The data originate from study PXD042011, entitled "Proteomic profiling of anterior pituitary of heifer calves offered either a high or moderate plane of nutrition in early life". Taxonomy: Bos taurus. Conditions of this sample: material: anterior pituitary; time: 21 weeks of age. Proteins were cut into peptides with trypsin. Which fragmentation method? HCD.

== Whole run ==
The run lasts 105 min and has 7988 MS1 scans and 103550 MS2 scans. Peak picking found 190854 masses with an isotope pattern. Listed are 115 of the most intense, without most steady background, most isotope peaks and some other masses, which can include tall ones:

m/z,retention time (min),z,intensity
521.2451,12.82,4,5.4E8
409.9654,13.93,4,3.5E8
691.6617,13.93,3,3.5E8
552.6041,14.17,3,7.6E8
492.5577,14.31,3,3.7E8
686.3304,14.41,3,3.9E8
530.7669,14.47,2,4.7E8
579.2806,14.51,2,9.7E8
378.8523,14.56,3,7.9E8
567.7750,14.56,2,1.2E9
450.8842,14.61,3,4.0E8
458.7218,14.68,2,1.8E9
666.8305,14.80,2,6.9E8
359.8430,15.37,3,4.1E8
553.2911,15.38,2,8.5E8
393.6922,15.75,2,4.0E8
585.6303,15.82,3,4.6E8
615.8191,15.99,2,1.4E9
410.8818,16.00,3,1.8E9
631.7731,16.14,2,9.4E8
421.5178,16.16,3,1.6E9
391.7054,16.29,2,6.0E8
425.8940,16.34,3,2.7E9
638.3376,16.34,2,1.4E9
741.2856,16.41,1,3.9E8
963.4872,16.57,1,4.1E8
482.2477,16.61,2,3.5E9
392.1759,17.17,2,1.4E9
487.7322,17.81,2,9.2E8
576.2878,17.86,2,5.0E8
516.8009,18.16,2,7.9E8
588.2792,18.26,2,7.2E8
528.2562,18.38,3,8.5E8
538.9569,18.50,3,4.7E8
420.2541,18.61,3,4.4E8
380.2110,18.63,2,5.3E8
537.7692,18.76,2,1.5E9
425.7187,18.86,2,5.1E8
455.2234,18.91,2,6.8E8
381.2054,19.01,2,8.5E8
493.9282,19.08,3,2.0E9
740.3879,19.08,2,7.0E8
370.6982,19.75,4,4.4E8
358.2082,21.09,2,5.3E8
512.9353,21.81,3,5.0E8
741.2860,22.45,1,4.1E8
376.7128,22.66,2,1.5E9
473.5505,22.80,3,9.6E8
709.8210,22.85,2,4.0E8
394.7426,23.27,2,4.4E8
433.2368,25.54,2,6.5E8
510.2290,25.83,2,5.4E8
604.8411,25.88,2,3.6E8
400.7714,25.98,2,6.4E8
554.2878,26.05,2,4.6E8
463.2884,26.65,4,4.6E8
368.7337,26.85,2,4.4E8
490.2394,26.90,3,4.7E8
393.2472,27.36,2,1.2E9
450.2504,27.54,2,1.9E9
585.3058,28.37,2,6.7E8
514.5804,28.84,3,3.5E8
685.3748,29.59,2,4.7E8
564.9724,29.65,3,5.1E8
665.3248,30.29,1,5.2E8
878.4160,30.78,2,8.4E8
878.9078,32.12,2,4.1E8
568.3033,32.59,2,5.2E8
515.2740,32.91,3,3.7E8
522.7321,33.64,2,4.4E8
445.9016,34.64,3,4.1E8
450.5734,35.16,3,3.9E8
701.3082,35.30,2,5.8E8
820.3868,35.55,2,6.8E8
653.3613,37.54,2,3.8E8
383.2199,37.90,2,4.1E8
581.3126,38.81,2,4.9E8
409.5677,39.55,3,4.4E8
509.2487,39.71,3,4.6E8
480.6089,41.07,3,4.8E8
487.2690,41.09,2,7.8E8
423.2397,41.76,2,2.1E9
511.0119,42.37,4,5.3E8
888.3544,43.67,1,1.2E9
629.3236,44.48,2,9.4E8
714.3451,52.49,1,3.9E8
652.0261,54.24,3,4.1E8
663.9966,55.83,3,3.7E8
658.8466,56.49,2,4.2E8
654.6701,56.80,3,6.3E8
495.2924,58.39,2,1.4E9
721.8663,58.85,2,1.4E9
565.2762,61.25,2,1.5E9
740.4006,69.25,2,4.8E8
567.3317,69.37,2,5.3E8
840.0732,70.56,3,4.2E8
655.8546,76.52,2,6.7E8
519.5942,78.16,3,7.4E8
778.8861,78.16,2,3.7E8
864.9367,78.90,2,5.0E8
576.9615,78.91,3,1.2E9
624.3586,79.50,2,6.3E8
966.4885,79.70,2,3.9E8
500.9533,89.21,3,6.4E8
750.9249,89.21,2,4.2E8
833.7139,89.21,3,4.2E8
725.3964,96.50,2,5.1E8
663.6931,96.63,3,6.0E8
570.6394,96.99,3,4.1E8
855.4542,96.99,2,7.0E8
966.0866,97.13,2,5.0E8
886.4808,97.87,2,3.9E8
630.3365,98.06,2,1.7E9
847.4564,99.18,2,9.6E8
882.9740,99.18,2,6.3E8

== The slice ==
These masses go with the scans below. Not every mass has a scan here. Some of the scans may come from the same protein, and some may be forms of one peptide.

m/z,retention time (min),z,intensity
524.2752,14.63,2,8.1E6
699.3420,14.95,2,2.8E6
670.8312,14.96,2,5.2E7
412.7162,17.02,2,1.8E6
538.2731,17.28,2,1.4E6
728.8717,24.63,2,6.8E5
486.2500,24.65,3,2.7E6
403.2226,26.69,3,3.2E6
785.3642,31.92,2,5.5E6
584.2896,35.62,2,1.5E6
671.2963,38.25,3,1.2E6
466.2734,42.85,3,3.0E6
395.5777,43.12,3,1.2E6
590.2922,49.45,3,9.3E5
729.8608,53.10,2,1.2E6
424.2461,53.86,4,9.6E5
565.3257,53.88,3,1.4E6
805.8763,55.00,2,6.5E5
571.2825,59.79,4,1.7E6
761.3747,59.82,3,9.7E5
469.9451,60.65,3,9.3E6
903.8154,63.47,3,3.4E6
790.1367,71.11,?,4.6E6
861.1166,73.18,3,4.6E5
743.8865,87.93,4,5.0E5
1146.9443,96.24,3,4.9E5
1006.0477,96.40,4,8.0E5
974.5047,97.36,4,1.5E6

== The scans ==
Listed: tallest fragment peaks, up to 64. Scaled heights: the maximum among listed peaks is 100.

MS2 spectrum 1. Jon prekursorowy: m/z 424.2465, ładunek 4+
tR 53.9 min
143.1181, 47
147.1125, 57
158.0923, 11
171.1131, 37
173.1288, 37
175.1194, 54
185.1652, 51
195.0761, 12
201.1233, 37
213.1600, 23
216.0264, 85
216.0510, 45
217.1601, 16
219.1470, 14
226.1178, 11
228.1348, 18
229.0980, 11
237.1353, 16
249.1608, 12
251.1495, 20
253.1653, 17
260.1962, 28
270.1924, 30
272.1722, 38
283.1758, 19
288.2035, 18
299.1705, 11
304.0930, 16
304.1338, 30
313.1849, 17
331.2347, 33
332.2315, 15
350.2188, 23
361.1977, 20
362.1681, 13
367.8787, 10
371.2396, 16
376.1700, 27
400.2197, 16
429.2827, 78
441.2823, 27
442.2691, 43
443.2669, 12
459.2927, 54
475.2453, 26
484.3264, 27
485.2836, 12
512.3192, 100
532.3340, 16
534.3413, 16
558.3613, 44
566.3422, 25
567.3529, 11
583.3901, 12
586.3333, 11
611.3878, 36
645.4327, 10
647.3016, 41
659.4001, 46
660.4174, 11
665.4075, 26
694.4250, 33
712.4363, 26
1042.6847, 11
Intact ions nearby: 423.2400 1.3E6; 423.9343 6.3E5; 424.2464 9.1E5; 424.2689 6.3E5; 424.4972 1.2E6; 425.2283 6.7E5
Ions assigned: 147.1125 [y1]; 332.2315 [y3]; 429.2827 [y4]; 566.3422 [y5]; 665.4075 [y6]; 362.1681 [b3]; 647.3016 [b6]; 171.1131 [a2]
Suggested sequence: TPYLGDVAVIVHPGKK
Estimated probability: 90%
Competing matches: none
Probably co-isolated: LRLEVTVQALK, charge 3, m/z 423.93; its peaks: 260.1962 [y2]; 270.1924 [b2]; 331.2347 [y3]; 459.2927 [y4]; 512.3192 [b4]; 558.3613 [y5]; 611.3878 [b5]; 712.4363 [b6]

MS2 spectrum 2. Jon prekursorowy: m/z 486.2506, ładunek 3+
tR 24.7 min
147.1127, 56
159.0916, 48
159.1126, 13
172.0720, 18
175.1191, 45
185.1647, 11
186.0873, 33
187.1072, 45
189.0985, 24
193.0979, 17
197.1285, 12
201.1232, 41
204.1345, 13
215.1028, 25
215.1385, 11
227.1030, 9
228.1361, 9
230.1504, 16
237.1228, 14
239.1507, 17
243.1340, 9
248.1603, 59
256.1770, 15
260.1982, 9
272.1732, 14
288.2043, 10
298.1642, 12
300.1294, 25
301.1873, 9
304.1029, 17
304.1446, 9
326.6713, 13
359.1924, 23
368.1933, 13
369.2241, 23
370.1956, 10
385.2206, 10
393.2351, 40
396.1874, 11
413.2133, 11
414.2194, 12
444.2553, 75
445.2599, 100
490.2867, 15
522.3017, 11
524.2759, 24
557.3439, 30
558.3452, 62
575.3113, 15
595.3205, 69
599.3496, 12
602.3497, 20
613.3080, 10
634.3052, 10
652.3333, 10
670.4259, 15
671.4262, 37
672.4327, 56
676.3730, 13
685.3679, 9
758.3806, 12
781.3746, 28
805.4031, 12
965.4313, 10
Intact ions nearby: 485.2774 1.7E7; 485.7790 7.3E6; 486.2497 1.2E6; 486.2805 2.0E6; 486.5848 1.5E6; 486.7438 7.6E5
Ions assigned: 147.1127 [y1]; 248.1603 [y2]; 490.2867 [y4]; 676.3730 [y5]; 805.4031 [y6]; 256.1770 [b2]; 393.2351 [b3]; 524.2759 [b4]; 652.3333 [b5]; 326.6713 [b5(2+)]; 781.3746 [b6]; 230.1504 [y2-H2O]; 359.1924 [y3-H2O]; 239.1507 [b2-NH3]; 159.0916 [immonium W]
Suggested sequence: VRHMQEWLETK
Estimated probability: 99%
Competing matches: none
Probably co-isolated: GGGQIIPTAR, charge 2, m/z 485.28; its peaks: 172.0720 [b3]; 175.1191 [y1]; 300.1294 [b4]; 413.2133 [b5]; 444.2553 [y4]; 557.3439 [y5]; 670.4259 [y6]

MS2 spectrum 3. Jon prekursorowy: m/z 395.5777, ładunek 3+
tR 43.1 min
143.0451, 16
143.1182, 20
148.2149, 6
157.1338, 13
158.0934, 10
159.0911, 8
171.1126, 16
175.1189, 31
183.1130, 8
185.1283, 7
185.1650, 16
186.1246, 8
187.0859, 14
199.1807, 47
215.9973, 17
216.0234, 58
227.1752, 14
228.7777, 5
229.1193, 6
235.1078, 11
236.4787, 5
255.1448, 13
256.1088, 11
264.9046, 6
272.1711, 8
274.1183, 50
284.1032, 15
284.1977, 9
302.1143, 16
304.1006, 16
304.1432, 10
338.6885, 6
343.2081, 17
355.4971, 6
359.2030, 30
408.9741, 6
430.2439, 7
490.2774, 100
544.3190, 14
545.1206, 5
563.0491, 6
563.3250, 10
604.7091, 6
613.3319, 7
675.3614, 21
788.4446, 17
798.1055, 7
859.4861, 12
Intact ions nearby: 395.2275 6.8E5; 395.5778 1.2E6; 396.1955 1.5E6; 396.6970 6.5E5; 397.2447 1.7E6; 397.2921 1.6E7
Ions assigned: 175.1189 [y1]; 359.2030 [y3]; 544.3190 [y4]; 675.3614 [y5]; 788.4446 [y6]; 859.4861 [y7]; 430.2439 [y7(2+)]; 227.1752 [b2]; 158.0934 [y1-NH3]; 199.1807 [a2]; 284.1977 [int. IVA]
Suggested sequence: LIVALMK(+57.02)PSR
Estimated probability: 75%
Competing matches: none

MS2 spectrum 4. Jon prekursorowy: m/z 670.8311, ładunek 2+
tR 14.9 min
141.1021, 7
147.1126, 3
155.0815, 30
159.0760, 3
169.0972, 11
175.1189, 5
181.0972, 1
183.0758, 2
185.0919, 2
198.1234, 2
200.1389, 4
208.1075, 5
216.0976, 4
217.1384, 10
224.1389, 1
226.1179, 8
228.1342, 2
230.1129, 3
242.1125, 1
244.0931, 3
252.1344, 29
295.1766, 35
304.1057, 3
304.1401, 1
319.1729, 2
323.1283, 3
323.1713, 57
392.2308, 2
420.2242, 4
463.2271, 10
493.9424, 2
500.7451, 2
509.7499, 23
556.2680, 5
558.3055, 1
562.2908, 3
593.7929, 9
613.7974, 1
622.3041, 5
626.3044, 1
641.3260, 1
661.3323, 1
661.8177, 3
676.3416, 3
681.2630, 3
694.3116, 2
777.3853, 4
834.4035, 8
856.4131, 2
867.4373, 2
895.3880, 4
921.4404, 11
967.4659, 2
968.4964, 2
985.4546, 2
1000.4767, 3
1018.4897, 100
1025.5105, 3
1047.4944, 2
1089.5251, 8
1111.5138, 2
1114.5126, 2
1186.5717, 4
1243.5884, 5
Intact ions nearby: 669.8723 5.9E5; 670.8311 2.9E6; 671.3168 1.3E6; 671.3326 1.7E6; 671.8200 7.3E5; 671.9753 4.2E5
Ions assigned: 175.1189 [y1]; 319.1729 [y3]; 463.2271 [y5]; 562.2908 [y6]; 676.3416 [y7]; 777.3853 [y8]; 834.4035 [y9]; 921.4404 [y10]; 1018.4897 [y11]; 509.7499 [y11(2+)]; 1089.5251 [y12]; 1186.5717 [y13]; 593.7929 [y13(2+)]; 1243.5884 [y14]; 622.3041 [y14(2+)]; 155.0815 [b2]; 252.1344 [b3]; 323.1713 [b4]; 420.2242 [b5]; 1000.4767 [y11-H2O]; 500.7451 [y11-H2O(2+)]; 613.7974 [y14-NH3(2+)]; 224.1389 [a3]; 295.1766 [a4]; 392.2308 [a5]; 661.8177 [parent-H2O(2+)]; 141.1021 [int. PA-CO]; 159.0760 [int. GT]; 169.0972 [int. PA]; 185.0919 [int. PS]; 216.0976 [int. TN]; 226.1179 [int. GPA]; 242.1125 [int. PSG]
Suggested sequence: PGPAPSGTNVGSSGR
Estimated probability: 99%
Competing matches: none

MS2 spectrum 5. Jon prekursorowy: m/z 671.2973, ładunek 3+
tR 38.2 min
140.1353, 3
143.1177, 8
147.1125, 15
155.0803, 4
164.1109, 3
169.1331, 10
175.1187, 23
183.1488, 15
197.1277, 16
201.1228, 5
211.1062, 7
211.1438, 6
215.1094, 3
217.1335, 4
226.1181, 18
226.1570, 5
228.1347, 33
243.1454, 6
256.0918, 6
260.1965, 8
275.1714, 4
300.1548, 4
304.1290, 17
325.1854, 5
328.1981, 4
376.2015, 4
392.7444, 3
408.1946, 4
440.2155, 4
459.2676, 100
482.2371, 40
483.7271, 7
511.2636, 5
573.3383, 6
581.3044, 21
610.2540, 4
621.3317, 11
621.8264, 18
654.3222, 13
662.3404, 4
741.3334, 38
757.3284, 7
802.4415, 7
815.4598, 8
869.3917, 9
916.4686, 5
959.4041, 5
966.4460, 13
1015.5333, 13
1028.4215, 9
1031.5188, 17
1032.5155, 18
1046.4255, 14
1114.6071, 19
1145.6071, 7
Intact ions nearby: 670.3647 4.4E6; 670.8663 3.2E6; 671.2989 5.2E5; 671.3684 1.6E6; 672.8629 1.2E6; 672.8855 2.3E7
Ions assigned: 175.1187 [y1]; 482.2371 [y4]; 581.3044 [y5]; 741.3334 [y6]; 869.3917 [y7]; 966.4460 [y8]; 483.7271 [y8(2+)]; 610.2540 [b7]; 757.3284 [b8]; 959.4041 [b10]; 1046.4255 [b11]; 256.0918 [b3-H2O]; 1028.4215 [b11-H2O]
Suggested sequence: DGTAGAHFMASPQC(+57.02)VGYSR
Estimated probability: 99%
Competing matches: none

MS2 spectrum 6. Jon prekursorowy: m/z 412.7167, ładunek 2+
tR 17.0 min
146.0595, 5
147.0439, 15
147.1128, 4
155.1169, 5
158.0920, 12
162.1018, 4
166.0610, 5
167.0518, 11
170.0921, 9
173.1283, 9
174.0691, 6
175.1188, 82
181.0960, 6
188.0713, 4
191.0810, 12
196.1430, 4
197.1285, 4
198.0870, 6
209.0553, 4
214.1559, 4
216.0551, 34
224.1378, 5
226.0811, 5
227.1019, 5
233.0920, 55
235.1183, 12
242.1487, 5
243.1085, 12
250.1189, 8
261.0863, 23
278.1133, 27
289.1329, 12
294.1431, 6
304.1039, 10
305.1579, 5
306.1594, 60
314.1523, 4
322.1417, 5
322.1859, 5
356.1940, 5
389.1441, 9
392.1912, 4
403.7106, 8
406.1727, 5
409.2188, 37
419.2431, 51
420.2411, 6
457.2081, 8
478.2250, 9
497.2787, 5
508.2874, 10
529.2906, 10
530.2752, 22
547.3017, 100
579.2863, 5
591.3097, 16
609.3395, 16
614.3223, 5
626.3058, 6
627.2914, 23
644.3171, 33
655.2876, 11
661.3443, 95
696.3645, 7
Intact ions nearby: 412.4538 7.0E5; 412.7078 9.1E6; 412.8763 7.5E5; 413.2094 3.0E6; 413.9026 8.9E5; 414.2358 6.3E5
Ions assigned: 175.1188 [y1]; 322.1859 [y2]; 409.2188 [y3]; 508.2874 [y4]; 609.3395 [y5]; 696.3645 [y6]; 158.0920 [y1-NH3]; 305.1579 [y2-NH3]; 392.1912 [y3-NH3]; 198.0870 [b2-H2O]; 403.7106 [parent-H2O(2+)]
Suggested sequence: QSTVSFR
Estimated probability: 99%
Competing matches: none

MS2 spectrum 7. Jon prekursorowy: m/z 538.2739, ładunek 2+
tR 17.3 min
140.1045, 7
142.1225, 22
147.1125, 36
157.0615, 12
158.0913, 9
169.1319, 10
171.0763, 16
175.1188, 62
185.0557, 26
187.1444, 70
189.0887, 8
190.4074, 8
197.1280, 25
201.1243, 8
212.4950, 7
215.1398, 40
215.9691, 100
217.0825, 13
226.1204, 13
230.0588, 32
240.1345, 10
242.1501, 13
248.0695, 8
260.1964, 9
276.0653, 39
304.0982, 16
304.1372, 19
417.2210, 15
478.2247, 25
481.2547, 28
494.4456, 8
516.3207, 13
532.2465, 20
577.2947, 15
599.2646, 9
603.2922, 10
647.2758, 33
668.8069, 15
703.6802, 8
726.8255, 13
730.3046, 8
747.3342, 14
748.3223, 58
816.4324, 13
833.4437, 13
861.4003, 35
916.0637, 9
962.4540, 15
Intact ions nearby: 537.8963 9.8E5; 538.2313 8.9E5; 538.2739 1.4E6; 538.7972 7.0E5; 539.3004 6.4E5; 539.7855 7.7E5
Ions assigned: none made
Suggested sequence: no peptide assigned

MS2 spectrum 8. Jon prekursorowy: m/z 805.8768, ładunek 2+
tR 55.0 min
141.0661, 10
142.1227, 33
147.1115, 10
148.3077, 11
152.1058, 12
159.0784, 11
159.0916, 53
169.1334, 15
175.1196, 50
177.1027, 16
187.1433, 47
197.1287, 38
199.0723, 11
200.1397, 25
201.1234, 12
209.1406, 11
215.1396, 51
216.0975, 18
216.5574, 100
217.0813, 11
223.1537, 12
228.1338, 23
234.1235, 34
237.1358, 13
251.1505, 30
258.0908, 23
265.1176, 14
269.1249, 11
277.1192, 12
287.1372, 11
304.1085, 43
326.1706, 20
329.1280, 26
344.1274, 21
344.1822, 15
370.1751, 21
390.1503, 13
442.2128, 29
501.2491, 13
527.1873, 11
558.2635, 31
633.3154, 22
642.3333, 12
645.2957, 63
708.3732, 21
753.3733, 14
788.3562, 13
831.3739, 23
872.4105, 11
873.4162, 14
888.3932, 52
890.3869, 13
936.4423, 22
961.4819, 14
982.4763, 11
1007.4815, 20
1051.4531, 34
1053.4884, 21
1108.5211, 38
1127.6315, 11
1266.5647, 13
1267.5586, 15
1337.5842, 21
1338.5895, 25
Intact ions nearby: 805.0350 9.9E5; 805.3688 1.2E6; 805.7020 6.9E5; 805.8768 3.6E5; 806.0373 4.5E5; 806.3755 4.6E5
Ions assigned: 175.1196 [y1]; 936.4423 [y7]; 1007.4815 [y8]; 1108.5211 [y9]; 390.1503 [b4]; 258.0908 [b3-H2O]
Suggested sequence: MGSNLTANEEEFLR
Estimated probability: 90%
Competing matches: none

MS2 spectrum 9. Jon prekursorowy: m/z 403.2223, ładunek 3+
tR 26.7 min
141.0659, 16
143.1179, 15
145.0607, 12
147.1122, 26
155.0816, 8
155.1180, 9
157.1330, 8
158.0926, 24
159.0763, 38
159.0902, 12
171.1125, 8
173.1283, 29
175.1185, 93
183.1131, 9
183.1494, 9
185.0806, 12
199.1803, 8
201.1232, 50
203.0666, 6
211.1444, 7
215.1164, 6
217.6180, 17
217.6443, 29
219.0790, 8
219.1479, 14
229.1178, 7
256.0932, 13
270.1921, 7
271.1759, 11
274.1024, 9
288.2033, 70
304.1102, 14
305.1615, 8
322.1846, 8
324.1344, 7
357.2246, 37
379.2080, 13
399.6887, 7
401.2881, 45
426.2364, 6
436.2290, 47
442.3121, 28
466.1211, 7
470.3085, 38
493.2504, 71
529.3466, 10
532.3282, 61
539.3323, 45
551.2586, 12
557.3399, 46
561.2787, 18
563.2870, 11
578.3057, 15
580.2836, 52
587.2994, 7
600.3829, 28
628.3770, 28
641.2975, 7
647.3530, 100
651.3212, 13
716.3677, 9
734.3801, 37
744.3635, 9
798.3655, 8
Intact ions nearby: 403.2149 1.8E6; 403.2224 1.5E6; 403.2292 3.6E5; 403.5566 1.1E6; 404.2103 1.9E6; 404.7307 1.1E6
Ions assigned: 175.1185 [y1]; 322.1846 [y2]; 379.2080 [y3]; 436.2290 [y4]; 493.2504 [y5]; 580.2836 [y6]; 651.3212 [y7]; 270.1921 [b2]; 357.2246 [b3]; 470.3085 [b4]; 557.3399 [b5]; 628.3770 [b6]; 158.0926 [y1-NH3]; 305.1615 [y2-NH3]; 539.3323 [b5-H2O]; 442.3121 [a4]; 529.3466 [a5]; 600.3829 [a6]
Suggested sequence: RISISASGGGFR
Estimated probability: 99%
Competing matches: none

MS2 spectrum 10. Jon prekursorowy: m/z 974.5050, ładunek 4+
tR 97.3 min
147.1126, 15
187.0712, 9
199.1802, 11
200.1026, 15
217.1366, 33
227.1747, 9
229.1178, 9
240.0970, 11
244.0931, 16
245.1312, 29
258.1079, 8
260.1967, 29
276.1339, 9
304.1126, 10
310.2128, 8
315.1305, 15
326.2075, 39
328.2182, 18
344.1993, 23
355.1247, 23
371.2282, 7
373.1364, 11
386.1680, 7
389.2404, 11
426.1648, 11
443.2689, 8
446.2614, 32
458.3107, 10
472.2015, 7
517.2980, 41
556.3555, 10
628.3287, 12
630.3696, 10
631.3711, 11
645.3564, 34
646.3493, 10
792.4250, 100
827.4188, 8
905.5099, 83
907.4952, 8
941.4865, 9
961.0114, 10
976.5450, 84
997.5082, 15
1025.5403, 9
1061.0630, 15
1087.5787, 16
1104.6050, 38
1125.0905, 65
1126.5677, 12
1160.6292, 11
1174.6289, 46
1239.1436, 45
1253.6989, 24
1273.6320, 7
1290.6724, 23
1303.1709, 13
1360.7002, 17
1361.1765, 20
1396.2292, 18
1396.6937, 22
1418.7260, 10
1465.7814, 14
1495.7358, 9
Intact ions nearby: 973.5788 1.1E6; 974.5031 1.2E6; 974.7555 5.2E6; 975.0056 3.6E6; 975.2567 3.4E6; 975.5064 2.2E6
Ions assigned: 147.1126 [y1]; 260.1967 [y2]; 389.2404 [y3]; 446.2614 [y4]; 517.2980 [y5]; 645.3564 [y6]; 792.4250 [y7]; 905.5099 [y8]; 976.5450 [y9]; 1104.6050 [y10]; 1290.6724 [y12]; 1418.7260 [y13]; 245.1312 [b2]; 344.1993 [b3]; 443.2689 [b4]; 556.3555 [b5]; 1253.6989 [b11]; 1465.7814 [b13]; 961.0114 [b17(2+)]; 1025.5403 [b18(2+)]; 1061.0630 [b19(2+)]; 1125.0905 [b20(2+)]; 1174.6289 [b21(2+)]; 1239.1436 [b22(2+)]; 1303.1709 [b23(2+)]; 997.5082 [b27(3+)]; 371.2282 [y3-H2O]; 628.3287 [y6-NH3]; 1087.5787 [y10-NH3]; 1273.6320 [y12-NH3]; 217.1366 [a2]; 187.0712 [int. DA]; 199.1802 [int. LL-CO]; 200.1026 [int. QA]; 227.1747 [int. LL]; 229.1178 [int. ID]; 240.0970 [int. EQ-H2O]; 244.0931 [int. QD]; 258.1079 [int. EQ]; 276.1339 [int. FQ]; 315.1305 [int. QDA]; 355.1247 [int. EQD-H2O]; 373.1364 [int. EQD]; 386.1680 [int. DAQA]; 472.2015 [int. VEQD]
Suggested sequence: MLVVLLQANRDPDARIDEAQVEQDAQALFQAGELK
Estimated probability: 99%
Competing matches: none

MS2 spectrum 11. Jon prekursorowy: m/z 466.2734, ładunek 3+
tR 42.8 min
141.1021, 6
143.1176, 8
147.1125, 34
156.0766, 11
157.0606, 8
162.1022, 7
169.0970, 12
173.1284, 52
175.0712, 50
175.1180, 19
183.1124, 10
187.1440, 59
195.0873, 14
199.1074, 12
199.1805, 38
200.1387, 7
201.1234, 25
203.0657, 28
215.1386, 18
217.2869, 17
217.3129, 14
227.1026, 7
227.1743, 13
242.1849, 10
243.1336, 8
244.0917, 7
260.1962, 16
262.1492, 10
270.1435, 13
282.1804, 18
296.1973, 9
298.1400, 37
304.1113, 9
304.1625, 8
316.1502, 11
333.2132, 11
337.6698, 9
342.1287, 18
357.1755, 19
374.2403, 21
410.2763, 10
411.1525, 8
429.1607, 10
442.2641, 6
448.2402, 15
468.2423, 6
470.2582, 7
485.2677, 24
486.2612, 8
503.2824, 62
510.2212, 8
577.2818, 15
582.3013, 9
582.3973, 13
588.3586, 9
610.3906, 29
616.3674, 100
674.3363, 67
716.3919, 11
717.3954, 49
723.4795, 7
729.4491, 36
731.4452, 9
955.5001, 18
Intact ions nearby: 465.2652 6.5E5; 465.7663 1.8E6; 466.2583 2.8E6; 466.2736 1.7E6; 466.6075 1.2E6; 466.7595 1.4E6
Ions assigned: 147.1125 [y1]; 333.2132 [y3]; 448.2402 [y4]; 577.2818 [y5]; 674.3363 [y6]; 337.6698 [y6(2+)]; 955.5001 [y9]; 201.1234 [b2]; 610.3906 [b6]; 723.4795 [b7]; 183.1124 [b2-H2O]; 296.1973 [b3-H2O]; 173.1284 [a2]; 582.3973 [a6]; 282.1804 [int. PAL]; 342.1287 [int. PED]; 410.2763 [int. LKPA]; 429.1607 [int. PEDS]
Suggested sequence: LSLKPALPEDSVK
Estimated probability: 99%
Competing matches: none

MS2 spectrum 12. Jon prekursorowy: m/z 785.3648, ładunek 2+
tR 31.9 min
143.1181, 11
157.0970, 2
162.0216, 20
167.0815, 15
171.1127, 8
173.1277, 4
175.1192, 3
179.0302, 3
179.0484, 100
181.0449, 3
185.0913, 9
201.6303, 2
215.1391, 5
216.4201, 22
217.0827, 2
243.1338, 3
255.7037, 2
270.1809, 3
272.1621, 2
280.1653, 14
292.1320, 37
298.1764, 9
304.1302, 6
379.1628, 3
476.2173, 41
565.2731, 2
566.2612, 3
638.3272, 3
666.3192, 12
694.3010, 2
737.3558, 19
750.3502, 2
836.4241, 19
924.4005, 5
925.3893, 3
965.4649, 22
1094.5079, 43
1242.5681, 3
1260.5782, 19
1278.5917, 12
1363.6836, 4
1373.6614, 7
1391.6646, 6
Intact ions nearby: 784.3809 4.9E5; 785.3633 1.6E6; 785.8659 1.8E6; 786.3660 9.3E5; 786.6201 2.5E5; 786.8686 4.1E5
Ions assigned: 179.0484 [y1]; 292.1320 [y2]; 379.1628 [y3]; 476.2173 [y4]; 171.1127 [b2]; 272.1621 [b3]; 666.3192 [b7]; 737.3558 [b8]; 836.4241 [b9]; 965.4649 [b10]; 1094.5079 [b11]; 1278.5917 [b13]; 1391.6646 [b14]; 1260.5782 [b13-H2O]; 1373.6614 [b14-H2O]; 143.1181 [a2]; 638.3272 [a7]; 1363.6836 [a14]; 157.0970 [int. PS-CO]; 167.0815 [int. PS-H2O]; 185.0913 [int. PS]; 280.1653 [int. PSI-H2O]; 298.1764 [int. PSI]
Suggested sequence: AVTEGAHAVEEPSIC(+57.02)
Estimated probability: 99%
Competing matches: none

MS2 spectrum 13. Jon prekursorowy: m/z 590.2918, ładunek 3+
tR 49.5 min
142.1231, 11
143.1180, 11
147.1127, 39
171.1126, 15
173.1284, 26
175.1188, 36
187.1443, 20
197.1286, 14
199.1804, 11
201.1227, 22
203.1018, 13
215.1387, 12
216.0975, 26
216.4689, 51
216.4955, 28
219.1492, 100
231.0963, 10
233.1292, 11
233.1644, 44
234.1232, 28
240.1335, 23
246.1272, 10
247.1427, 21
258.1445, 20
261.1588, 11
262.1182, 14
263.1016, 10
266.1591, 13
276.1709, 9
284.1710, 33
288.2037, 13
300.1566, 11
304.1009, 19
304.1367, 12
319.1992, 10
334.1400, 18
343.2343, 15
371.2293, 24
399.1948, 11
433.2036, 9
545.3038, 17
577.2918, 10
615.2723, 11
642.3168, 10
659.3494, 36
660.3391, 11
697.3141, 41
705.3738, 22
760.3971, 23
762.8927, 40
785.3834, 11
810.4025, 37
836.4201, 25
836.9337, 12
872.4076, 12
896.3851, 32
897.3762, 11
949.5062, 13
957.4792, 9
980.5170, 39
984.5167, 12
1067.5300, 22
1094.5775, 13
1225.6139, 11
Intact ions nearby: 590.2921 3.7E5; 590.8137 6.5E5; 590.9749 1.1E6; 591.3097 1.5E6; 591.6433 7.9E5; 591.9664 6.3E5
Ions assigned: 175.1188 [y1]; 288.2037 [y2]; 545.3038 [y4]; 659.3494 [y5]; 760.3971 [y6]; 262.1182 [b2]; 896.3851 [b7]; 642.3168 [y5-NH3]; 234.1232 [a2]
Suggested sequence: NFFRDTDLTNEQIR
Estimated probability: 99%
Competing matches: none
Probably co-isolated: ISGLIYEETR, charge 2, m/z 590.81; its peaks: 201.1227 [b2]; 258.1445 [b3]; 371.2293 [b4]; 697.3141 [y5]; 810.4025 [y6]; 1067.5300 [y9]

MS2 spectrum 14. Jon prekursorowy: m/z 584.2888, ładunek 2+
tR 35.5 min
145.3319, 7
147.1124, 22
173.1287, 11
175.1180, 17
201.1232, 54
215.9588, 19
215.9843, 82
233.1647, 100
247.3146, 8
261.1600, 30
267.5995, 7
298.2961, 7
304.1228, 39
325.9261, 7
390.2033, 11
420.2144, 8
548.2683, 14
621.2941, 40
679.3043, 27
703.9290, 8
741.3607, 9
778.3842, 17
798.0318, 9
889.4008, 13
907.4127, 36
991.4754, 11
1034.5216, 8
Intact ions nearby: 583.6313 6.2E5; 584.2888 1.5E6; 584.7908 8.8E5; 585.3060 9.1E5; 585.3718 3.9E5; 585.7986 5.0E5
Ions assigned: 147.1124 [y1]; 420.2144 [y4]; 548.2683 [y5]; 679.3043 [y6]; 778.3842 [y7]; 907.4127 [y8]; 261.1600 [b2]; 390.2033 [b3]; 889.4008 [y8-H2O]; 233.1647 [a2]
Suggested sequence: FIEVMQGSEK
Estimated probability: 99%
Competing matches: none

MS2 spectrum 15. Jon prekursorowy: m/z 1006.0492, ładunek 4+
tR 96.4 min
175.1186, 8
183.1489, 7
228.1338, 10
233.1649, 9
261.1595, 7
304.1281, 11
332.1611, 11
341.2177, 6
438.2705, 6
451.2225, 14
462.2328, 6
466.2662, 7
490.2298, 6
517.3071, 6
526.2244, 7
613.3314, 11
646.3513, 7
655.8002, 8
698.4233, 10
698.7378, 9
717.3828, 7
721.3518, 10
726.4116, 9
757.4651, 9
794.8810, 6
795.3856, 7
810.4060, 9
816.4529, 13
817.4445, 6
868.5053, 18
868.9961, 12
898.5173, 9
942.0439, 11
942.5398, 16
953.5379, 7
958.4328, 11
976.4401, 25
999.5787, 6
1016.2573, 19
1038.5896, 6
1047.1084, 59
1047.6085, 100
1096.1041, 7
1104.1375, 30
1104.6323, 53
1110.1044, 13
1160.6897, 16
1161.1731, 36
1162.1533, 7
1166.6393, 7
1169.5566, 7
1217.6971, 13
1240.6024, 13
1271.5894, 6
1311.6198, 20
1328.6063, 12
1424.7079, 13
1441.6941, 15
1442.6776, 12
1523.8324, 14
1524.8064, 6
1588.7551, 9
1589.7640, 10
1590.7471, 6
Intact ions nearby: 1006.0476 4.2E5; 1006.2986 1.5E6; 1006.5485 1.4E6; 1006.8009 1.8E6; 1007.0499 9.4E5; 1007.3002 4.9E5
Ions assigned: 175.1186 [y1]; 757.4651 [y6]; 898.5173 [y16(2+)]; 942.0439 [y17(2+)]; 1047.1084 [y19(2+)]; 1104.1375 [y20(2+)]; 1160.6897 [y21(2+)]; 451.2225 [b4]; 976.4401 [b10]; 1271.5894 [b13]; 1328.6063 [b14]; 1441.6941 [b15]; 1588.7551 [b16]; 1038.5896 [y19-NH3(2+)]; 332.1611 [b3-H2O]; 490.2298 [b5-H2O]; 958.4328 [b10-H2O]; 341.2177 [int. IIN]; 438.2705 [int. IINP]; 466.2662 [int. PPTGI]; 613.3314 [int. PPTGIF]; 942.5398 [y17(2+) 13C]; 1047.6085 [y19(2+) 13C]; 1104.6323 [y20(2+) 13C]; 1589.7640 [b16 13C]
Suggested sequence: YSVTGPGADQPPTGIFIINPISGQLSVTKPLDRELIAR
Estimated probability: 90%
Competing matches: none

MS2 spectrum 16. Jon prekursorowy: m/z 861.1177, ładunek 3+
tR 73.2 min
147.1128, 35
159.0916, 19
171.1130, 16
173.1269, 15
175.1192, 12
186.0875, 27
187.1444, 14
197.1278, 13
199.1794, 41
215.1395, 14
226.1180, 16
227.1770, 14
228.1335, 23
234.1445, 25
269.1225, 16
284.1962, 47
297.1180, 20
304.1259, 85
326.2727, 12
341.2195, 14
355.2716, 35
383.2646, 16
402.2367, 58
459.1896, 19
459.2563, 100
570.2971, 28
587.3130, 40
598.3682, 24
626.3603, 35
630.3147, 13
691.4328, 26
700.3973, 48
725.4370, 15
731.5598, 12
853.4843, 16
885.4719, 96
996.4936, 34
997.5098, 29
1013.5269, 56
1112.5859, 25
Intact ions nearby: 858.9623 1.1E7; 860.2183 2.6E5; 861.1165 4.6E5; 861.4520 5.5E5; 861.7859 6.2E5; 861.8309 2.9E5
Ions assigned: 147.1128 [y1]; 234.1445 [y2]; 402.2367 [y4]; 459.2563 [y5]; 587.3130 [y6]; 700.3973 [y7]; 885.4719 [y9]; 1013.5269 [y10]; 1112.5859 [y11]; 171.1130 [b2]; 284.1962 [b3]; 383.2646 [b4]; 626.3603 [b6]; 725.4370 [b7]; 853.4843 [b8]; 570.2971 [y6-NH3]; 996.4936 [y10-NH3]; 355.2716 [a4]; 598.3682 [a6]; 186.0875 [int. QG]; 226.1180 [int. GPA]; 228.1335 [int. VQ]; 159.0916 [immonium W]
Suggested sequence: LGLVGWVQNTDQGTVQGQLQGPASK
Estimated probability: 99%
Competing matches: none

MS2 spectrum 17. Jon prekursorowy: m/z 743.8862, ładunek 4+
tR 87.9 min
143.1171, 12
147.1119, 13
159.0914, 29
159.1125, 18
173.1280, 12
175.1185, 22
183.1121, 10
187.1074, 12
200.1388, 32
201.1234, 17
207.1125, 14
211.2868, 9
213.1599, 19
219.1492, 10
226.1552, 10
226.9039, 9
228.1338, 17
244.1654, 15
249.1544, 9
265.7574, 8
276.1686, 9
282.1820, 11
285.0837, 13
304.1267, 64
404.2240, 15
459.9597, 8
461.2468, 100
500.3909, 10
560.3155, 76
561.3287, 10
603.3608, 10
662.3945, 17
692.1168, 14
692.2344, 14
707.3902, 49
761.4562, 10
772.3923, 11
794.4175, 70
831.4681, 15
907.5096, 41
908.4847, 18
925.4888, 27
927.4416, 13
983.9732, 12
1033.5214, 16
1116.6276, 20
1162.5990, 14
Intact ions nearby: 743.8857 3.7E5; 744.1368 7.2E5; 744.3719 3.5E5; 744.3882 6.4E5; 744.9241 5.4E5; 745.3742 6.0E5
Ions assigned: 175.1185 [y1]; 276.1686 [y2]; 404.2240 [y3]; 461.2468 [y4]; 560.3155 [y5]; 707.3902 [y6]; 794.4175 [y7]; 907.5096 [y8]; 925.4888 [b8]; 927.4416 [b16(2+)]; 983.9732 [b17(2+)]; 1033.5214 [b18(2+)]; 143.1171 [a2]; 173.1280 [int. LS-CO]; 183.1121 [int. LS-H2O]; 201.1234 [int. LS]; 213.1599 [int. LV]; 159.0914 [immonium W]
Suggested sequence: GLWPLRSDPNRETDDTLVLSFVGQTR
Estimated probability: 90%
Competing matches: none

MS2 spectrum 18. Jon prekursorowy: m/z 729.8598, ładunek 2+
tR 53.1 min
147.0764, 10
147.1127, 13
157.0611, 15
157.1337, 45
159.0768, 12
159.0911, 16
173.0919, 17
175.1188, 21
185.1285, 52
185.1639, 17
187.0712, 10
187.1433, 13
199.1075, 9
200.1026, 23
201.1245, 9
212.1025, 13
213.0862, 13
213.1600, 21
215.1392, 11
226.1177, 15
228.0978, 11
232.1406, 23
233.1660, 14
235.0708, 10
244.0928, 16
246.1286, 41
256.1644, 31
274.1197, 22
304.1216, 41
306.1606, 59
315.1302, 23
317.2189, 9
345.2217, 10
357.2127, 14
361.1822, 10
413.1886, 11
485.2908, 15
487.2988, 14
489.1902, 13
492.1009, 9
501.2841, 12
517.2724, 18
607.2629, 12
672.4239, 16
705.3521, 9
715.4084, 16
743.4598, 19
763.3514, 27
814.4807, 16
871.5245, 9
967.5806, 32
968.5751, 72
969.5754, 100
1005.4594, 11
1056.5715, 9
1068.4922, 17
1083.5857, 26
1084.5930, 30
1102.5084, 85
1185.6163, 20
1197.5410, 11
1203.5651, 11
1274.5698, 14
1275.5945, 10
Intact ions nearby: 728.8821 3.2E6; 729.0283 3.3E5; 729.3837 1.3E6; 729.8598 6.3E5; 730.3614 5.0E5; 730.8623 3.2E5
Ions assigned: 175.1188 [y1]; 306.1606 [y2]; 607.2629 [y4]; 763.3514 [y6]; 1005.4594 [y8]; 1102.5084 [y9]; 1203.5651 [y10]; 1274.5698 [y11]; 185.1285 [b2]; 256.1644 [b3]; 357.2127 [b4]; 157.1337 [a2]; 159.0911 [immonium W]
Suggested sequence: AIATPNQGVWDMR
Estimated probability: 99%
Competing matches: none

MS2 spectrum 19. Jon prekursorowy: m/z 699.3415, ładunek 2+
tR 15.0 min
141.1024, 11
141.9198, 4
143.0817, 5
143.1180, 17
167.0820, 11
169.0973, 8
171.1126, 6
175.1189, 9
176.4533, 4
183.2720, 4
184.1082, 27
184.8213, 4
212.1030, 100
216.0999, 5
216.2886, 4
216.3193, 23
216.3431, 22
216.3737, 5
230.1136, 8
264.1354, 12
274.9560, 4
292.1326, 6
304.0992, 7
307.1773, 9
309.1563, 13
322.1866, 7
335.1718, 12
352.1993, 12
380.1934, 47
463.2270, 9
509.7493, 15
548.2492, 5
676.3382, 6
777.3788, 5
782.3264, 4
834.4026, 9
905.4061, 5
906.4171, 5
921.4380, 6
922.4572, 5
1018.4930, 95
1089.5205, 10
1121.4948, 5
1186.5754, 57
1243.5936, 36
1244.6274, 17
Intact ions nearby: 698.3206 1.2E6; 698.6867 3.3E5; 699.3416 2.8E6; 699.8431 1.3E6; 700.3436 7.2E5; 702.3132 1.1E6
Compared with scan 4, the neutral mass is about 57.02 Da heavier. Recurring here: scan 4's y8, y9, y10, y11, y11(2+), y12, y13 and y14. Shifted by that mass: scan 4's b2 to 212.1030, b3 to 309.1563, b4 to 380.1934.
Ions assigned: 175.1189 [y1]; 463.2270 [y5]; 676.3382 [y7]; 777.3788 [y8]; 834.4026 [y9]; 921.4380 [y10]; 1018.4930 [y11]; 509.7493 [y11(2+)]; 1089.5205 [y12]; 1186.5754 [y13]; 1243.5936 [y14]; 212.1030 [b2]; 309.1563 [b3]; 380.1934 [b4]; 184.1082 [a2]; 352.1993 [a4]; 141.1024 [int. PA-CO]; 169.0973 [int. PA]; 216.0999 [int. TN]
Suggested sequence: (+57.02)-PGPAPSGTNVGSSGR
Estimated probability: 90%
Competing matches: none

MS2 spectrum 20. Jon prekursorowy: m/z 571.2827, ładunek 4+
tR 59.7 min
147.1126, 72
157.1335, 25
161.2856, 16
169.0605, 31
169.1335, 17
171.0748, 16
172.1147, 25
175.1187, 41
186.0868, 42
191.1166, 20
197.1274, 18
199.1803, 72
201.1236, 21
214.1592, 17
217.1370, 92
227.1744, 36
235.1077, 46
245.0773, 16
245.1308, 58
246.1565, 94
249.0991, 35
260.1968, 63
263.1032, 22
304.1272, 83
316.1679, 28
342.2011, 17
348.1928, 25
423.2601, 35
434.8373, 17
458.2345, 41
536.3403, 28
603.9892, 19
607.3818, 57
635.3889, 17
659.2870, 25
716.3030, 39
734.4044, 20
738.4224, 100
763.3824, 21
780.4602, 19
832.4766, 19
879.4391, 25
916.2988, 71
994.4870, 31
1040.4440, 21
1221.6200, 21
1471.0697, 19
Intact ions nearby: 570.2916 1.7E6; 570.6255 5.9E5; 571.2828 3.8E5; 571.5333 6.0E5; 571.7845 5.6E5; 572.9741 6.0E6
Ions assigned: 147.1126 [y1]; 260.1968 [y2]; 423.2601 [y3]; 536.3403 [y4]; 607.3818 [y5]; 738.4224 [y6]; 659.2870 [b10(2+)]; 716.3030 [b11(2+)]; 191.1166 [b3-H2O(2+)]; 316.1679 [int. IMA]; 348.1928 [int. ALY]
Suggested sequence: ELRTEC(+57.02)NHYNNIMALYLK
Estimated probability: 99%
Competing matches: none

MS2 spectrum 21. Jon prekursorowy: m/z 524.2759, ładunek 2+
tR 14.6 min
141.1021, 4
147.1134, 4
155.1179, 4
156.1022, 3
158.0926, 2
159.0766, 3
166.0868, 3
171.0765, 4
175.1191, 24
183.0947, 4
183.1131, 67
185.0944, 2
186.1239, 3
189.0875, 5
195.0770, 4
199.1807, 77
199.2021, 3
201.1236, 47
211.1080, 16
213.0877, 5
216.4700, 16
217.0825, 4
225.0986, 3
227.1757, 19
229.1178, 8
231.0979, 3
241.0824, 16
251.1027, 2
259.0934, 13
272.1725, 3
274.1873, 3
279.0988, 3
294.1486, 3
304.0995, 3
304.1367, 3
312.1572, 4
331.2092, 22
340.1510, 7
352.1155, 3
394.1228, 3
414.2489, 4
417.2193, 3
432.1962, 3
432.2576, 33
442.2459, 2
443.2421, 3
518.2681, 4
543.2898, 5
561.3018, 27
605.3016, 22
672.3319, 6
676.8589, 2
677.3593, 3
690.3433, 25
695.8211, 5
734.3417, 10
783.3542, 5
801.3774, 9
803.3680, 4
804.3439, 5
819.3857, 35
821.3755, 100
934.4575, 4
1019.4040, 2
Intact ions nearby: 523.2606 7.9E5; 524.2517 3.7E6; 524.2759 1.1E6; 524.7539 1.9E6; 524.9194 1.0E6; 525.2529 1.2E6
Ions assigned: 175.1191 [y1]; 417.2193 [y3]; 518.2681 [y4]; 605.3016 [y5]; 734.3417 [y6]; 821.3755 [y7]; 934.4575 [y8]; 227.1757 [b2]; 158.0926 [y1-NH3]; 294.1486 [y5-H2O(2+)]; 803.3680 [y7-H2O]; 804.3439 [y7-NH3]; 199.1807 [a2]
Suggested sequence: LISESTNQR
Estimated probability: 99%
Competing matches: none
Probably co-isolated: EVEEETGVR, charge 2, m/z 524.25; its peaks: 229.1178 [b2]; 274.1873 [y2]; 331.2092 [y3]; 432.2576 [y4]; 561.3018 [y5]; 690.3433 [y6]; 819.3857 [y7]

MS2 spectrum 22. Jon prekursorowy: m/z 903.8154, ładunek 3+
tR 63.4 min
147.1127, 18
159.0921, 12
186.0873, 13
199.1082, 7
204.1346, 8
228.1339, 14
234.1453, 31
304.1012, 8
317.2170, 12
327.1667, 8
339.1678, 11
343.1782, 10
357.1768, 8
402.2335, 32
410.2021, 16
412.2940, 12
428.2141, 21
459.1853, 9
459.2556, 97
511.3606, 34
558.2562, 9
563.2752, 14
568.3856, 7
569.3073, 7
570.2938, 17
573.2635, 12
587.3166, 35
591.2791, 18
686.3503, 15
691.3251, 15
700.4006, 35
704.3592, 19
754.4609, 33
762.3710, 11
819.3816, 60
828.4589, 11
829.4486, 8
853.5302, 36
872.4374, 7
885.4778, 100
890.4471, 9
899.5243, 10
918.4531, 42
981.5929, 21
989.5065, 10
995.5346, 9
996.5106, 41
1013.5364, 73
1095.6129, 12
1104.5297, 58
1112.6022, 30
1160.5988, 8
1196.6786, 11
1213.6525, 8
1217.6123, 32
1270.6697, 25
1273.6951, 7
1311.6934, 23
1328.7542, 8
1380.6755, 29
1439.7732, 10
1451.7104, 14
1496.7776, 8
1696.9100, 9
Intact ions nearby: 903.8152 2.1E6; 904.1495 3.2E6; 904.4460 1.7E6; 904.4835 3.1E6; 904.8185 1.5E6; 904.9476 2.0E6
Compared with scan 16, this peptide measures about 128.09 Da heavier. Shared peaks include scan 16's y2, y4, y5, y6, y7, y9, y10 and y11. Moved by the same mass: that scan's b3 to 412.2940 (b4 here), b4 to 511.3606 (b5 here), b6 to 754.4609 (b7 here), b7 to 853.5302 (b8 here), b8 to 981.5929 (b9 here).
Ions assigned: 147.1127 [y1]; 234.1453 [y2]; 402.2335 [y4]; 459.2556 [y5]; 587.3166 [y6]; 700.4006 [y7]; 828.4589 [y8]; 885.4778 [y9]; 1013.5364 [y10]; 1112.6022 [y11]; 1213.6525 [y12]; 1270.6697 [y13]; 412.2940 [b4]; 511.3606 [b5]; 568.3856 [b6]; 754.4609 [b7]; 853.5302 [b8]; 981.5929 [b9]; 1095.6129 [b10]; 1196.6786 [b11]; 1311.6934 [b12]; 1439.7732 [b13]; 1496.7776 [b14]; 1696.9100 [b16]; 569.3073 [y6-H2O]; 570.2938 [y6-NH3]; 995.5346 [y10-H2O]; 996.5106 [y10-NH3]; 186.0873 [int. QG]; 228.1339 [int. VQ]; 343.1782 [int. VGW]; 459.1853 [int. QNTD]; 159.0921 [immonium W]
Suggested sequence: KLGLVGWVQNTDQGTVQGQLQGPASK
Estimated probability: 99%
Competing matches: none

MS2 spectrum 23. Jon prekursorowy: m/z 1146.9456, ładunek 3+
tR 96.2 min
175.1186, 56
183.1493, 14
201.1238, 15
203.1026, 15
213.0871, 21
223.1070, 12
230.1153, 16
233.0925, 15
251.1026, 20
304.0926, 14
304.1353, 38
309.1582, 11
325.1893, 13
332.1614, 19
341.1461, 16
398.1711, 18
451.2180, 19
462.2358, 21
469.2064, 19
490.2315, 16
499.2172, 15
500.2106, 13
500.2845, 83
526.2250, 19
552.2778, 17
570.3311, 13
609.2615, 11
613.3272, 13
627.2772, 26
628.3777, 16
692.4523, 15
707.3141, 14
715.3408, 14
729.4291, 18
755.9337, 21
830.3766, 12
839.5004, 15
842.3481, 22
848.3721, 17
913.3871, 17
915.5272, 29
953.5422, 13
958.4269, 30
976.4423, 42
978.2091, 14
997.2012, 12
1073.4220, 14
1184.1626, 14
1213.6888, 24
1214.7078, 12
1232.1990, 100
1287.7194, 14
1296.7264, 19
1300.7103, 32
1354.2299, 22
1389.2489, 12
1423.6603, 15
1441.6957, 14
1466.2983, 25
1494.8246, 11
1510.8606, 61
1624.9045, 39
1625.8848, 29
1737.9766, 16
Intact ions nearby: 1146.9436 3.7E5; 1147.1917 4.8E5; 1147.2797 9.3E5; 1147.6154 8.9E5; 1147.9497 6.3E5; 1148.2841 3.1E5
Against scan 15, the neutral mass is about 582.35 Da lighter. The peaks in common include scan 15's b4, b10, b15 and y1. Shifted by that mass, divided by the ion's charge: that scan's y19(2+) to 755.9337 (y14(2+) here).
Ions assigned: 175.1186 [y1]; 500.2845 [y4]; 628.3777 [y5]; 729.4291 [y6]; 915.5272 [y8]; 1213.6888 [y11]; 1300.7103 [y12]; 1510.8606 [y14]; 755.9337 [y14(2+)]; 1624.9045 [y15]; 1737.9766 [y16]; 1232.1990 [y23(2+)]; 1389.2489 [y26(2+)]; 1466.2983 [y28(2+)]; 1494.8246 [y29(2+)]; 251.1026 [b2]; 451.2180 [b4]; 848.3721 [b9]; 976.4423 [b10]; 1441.6957 [b15]; 570.3311 [y10-NH3(2+)]; 1287.7194 [y24-NH3(2+)]; 233.0925 [b2-H2O]; 332.1614 [b3-H2O]; 490.2315 [b5-H2O]; 715.3408 [b8-H2O]; 830.3766 [b9-H2O]; 958.4269 [b10-H2O]; 223.1070 [a2]; 201.1238 [int. VT]; 325.1893 [int. INP]; 341.1461 [int. DQP]; 469.2064 [int. PGADQ]
Suggested sequence: YSVTGPGADQPPTGIFIINPISGQLSVTKPLDR
Estimated probability: 99%
Competing matches: none

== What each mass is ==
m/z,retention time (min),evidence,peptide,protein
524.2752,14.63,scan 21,LISESTNQR,TMED4
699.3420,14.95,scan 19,(+57.02)-PGPAPSGTNVGSSGR,SEC61B
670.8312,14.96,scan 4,PGPAPSGTNVGSSGR,SEC61B
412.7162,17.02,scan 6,QSTVSFR,KRT5 (or a close relative)
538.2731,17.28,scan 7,not assigned,-
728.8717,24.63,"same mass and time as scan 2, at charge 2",VRHMQEWLETK,ACYP1
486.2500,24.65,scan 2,VRHMQEWLETK,ACYP1
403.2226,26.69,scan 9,RISISASGGGFR,KRT5 (or a close relative)
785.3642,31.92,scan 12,AVTEGAHAVEEPSIC(+57.02),NDUFS1
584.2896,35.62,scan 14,FIEVMQGSEK,RBM12B
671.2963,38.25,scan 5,DGTAGAHFMASPQC(+57.02)VGYSR,POFUT1
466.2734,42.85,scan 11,LSLKPALPEDSVK,CDH2
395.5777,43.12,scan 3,LIVALMK(+57.02)PSR (uncertain),"ANXA5, if the peptide is right"
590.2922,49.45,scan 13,NFFRDTDLTNEQIR,RBM12B
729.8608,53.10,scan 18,AIATPNQGVWDMR,AGO1
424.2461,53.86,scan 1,TPYLGDVAVIVHPGKK,DPYSL5
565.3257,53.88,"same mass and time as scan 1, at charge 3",TPYLGDVAVIVHPGKK,DPYSL5
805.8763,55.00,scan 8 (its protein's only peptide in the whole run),MGSNLTANEEEFLR,CTNNBIP1 (rests on one peptide)
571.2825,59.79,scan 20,ELRTEC(+57.02)NHYNNIMALYLK,DDB1
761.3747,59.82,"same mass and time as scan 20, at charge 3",ELRTEC(+57.02)NHYNNIMALYLK,DDB1
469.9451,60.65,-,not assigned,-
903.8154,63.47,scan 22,KLGLVGWVQNTDQGTVQGQLQGPASK,ACYP1
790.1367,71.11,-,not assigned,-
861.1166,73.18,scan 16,LGLVGWVQNTDQGTVQGQLQGPASK,ACYP1
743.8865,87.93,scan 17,GLWPLRSDPNRETDDTLVLSFVGQTR,DDB1
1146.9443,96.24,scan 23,YSVTGPGADQPPTGIFIINPISGQLSVTKPLDR,CDH2
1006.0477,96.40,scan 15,YSVTGPGADQPPTGIFIINPISGQLSVTKPLDRELIAR,CDH2
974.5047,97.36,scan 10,MLVVLLQANRDPDARIDEAQVEQDAQALFQAGELK,ANXA5

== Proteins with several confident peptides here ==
- Scans 2, 16 and 22: 3 peptides of Acylphosphatase-1 (ACYP1, P41500). These scans cover residues 35-71 of its 101 residues.
- Scans 6 and 9: 2 peptides of Keratin, type II cytoskeletal 5 (KRT5, Q5XQN5). These scans cover residues 4-10 and 73-84 of its 601 residues.
- Scans 11, 15 and 23: 3 peptides of Cadherin-2 (CDH2, P19534). These scans cover residues 121-133 and 195-232 of its 906 residues.
- Scans 13 and 14: 2 peptides of RNA binding motif protein 12B (RBM12B, A0ABI0NWG1). These scans cover residues 222-231 and 302-315 of its 984 residues.
- Scans 17 and 20: 2 peptides of DNA damage-binding protein 1 (DDB1, A1A4K3). These scans cover residues 409-434 and 898-915 of its 1140 residues.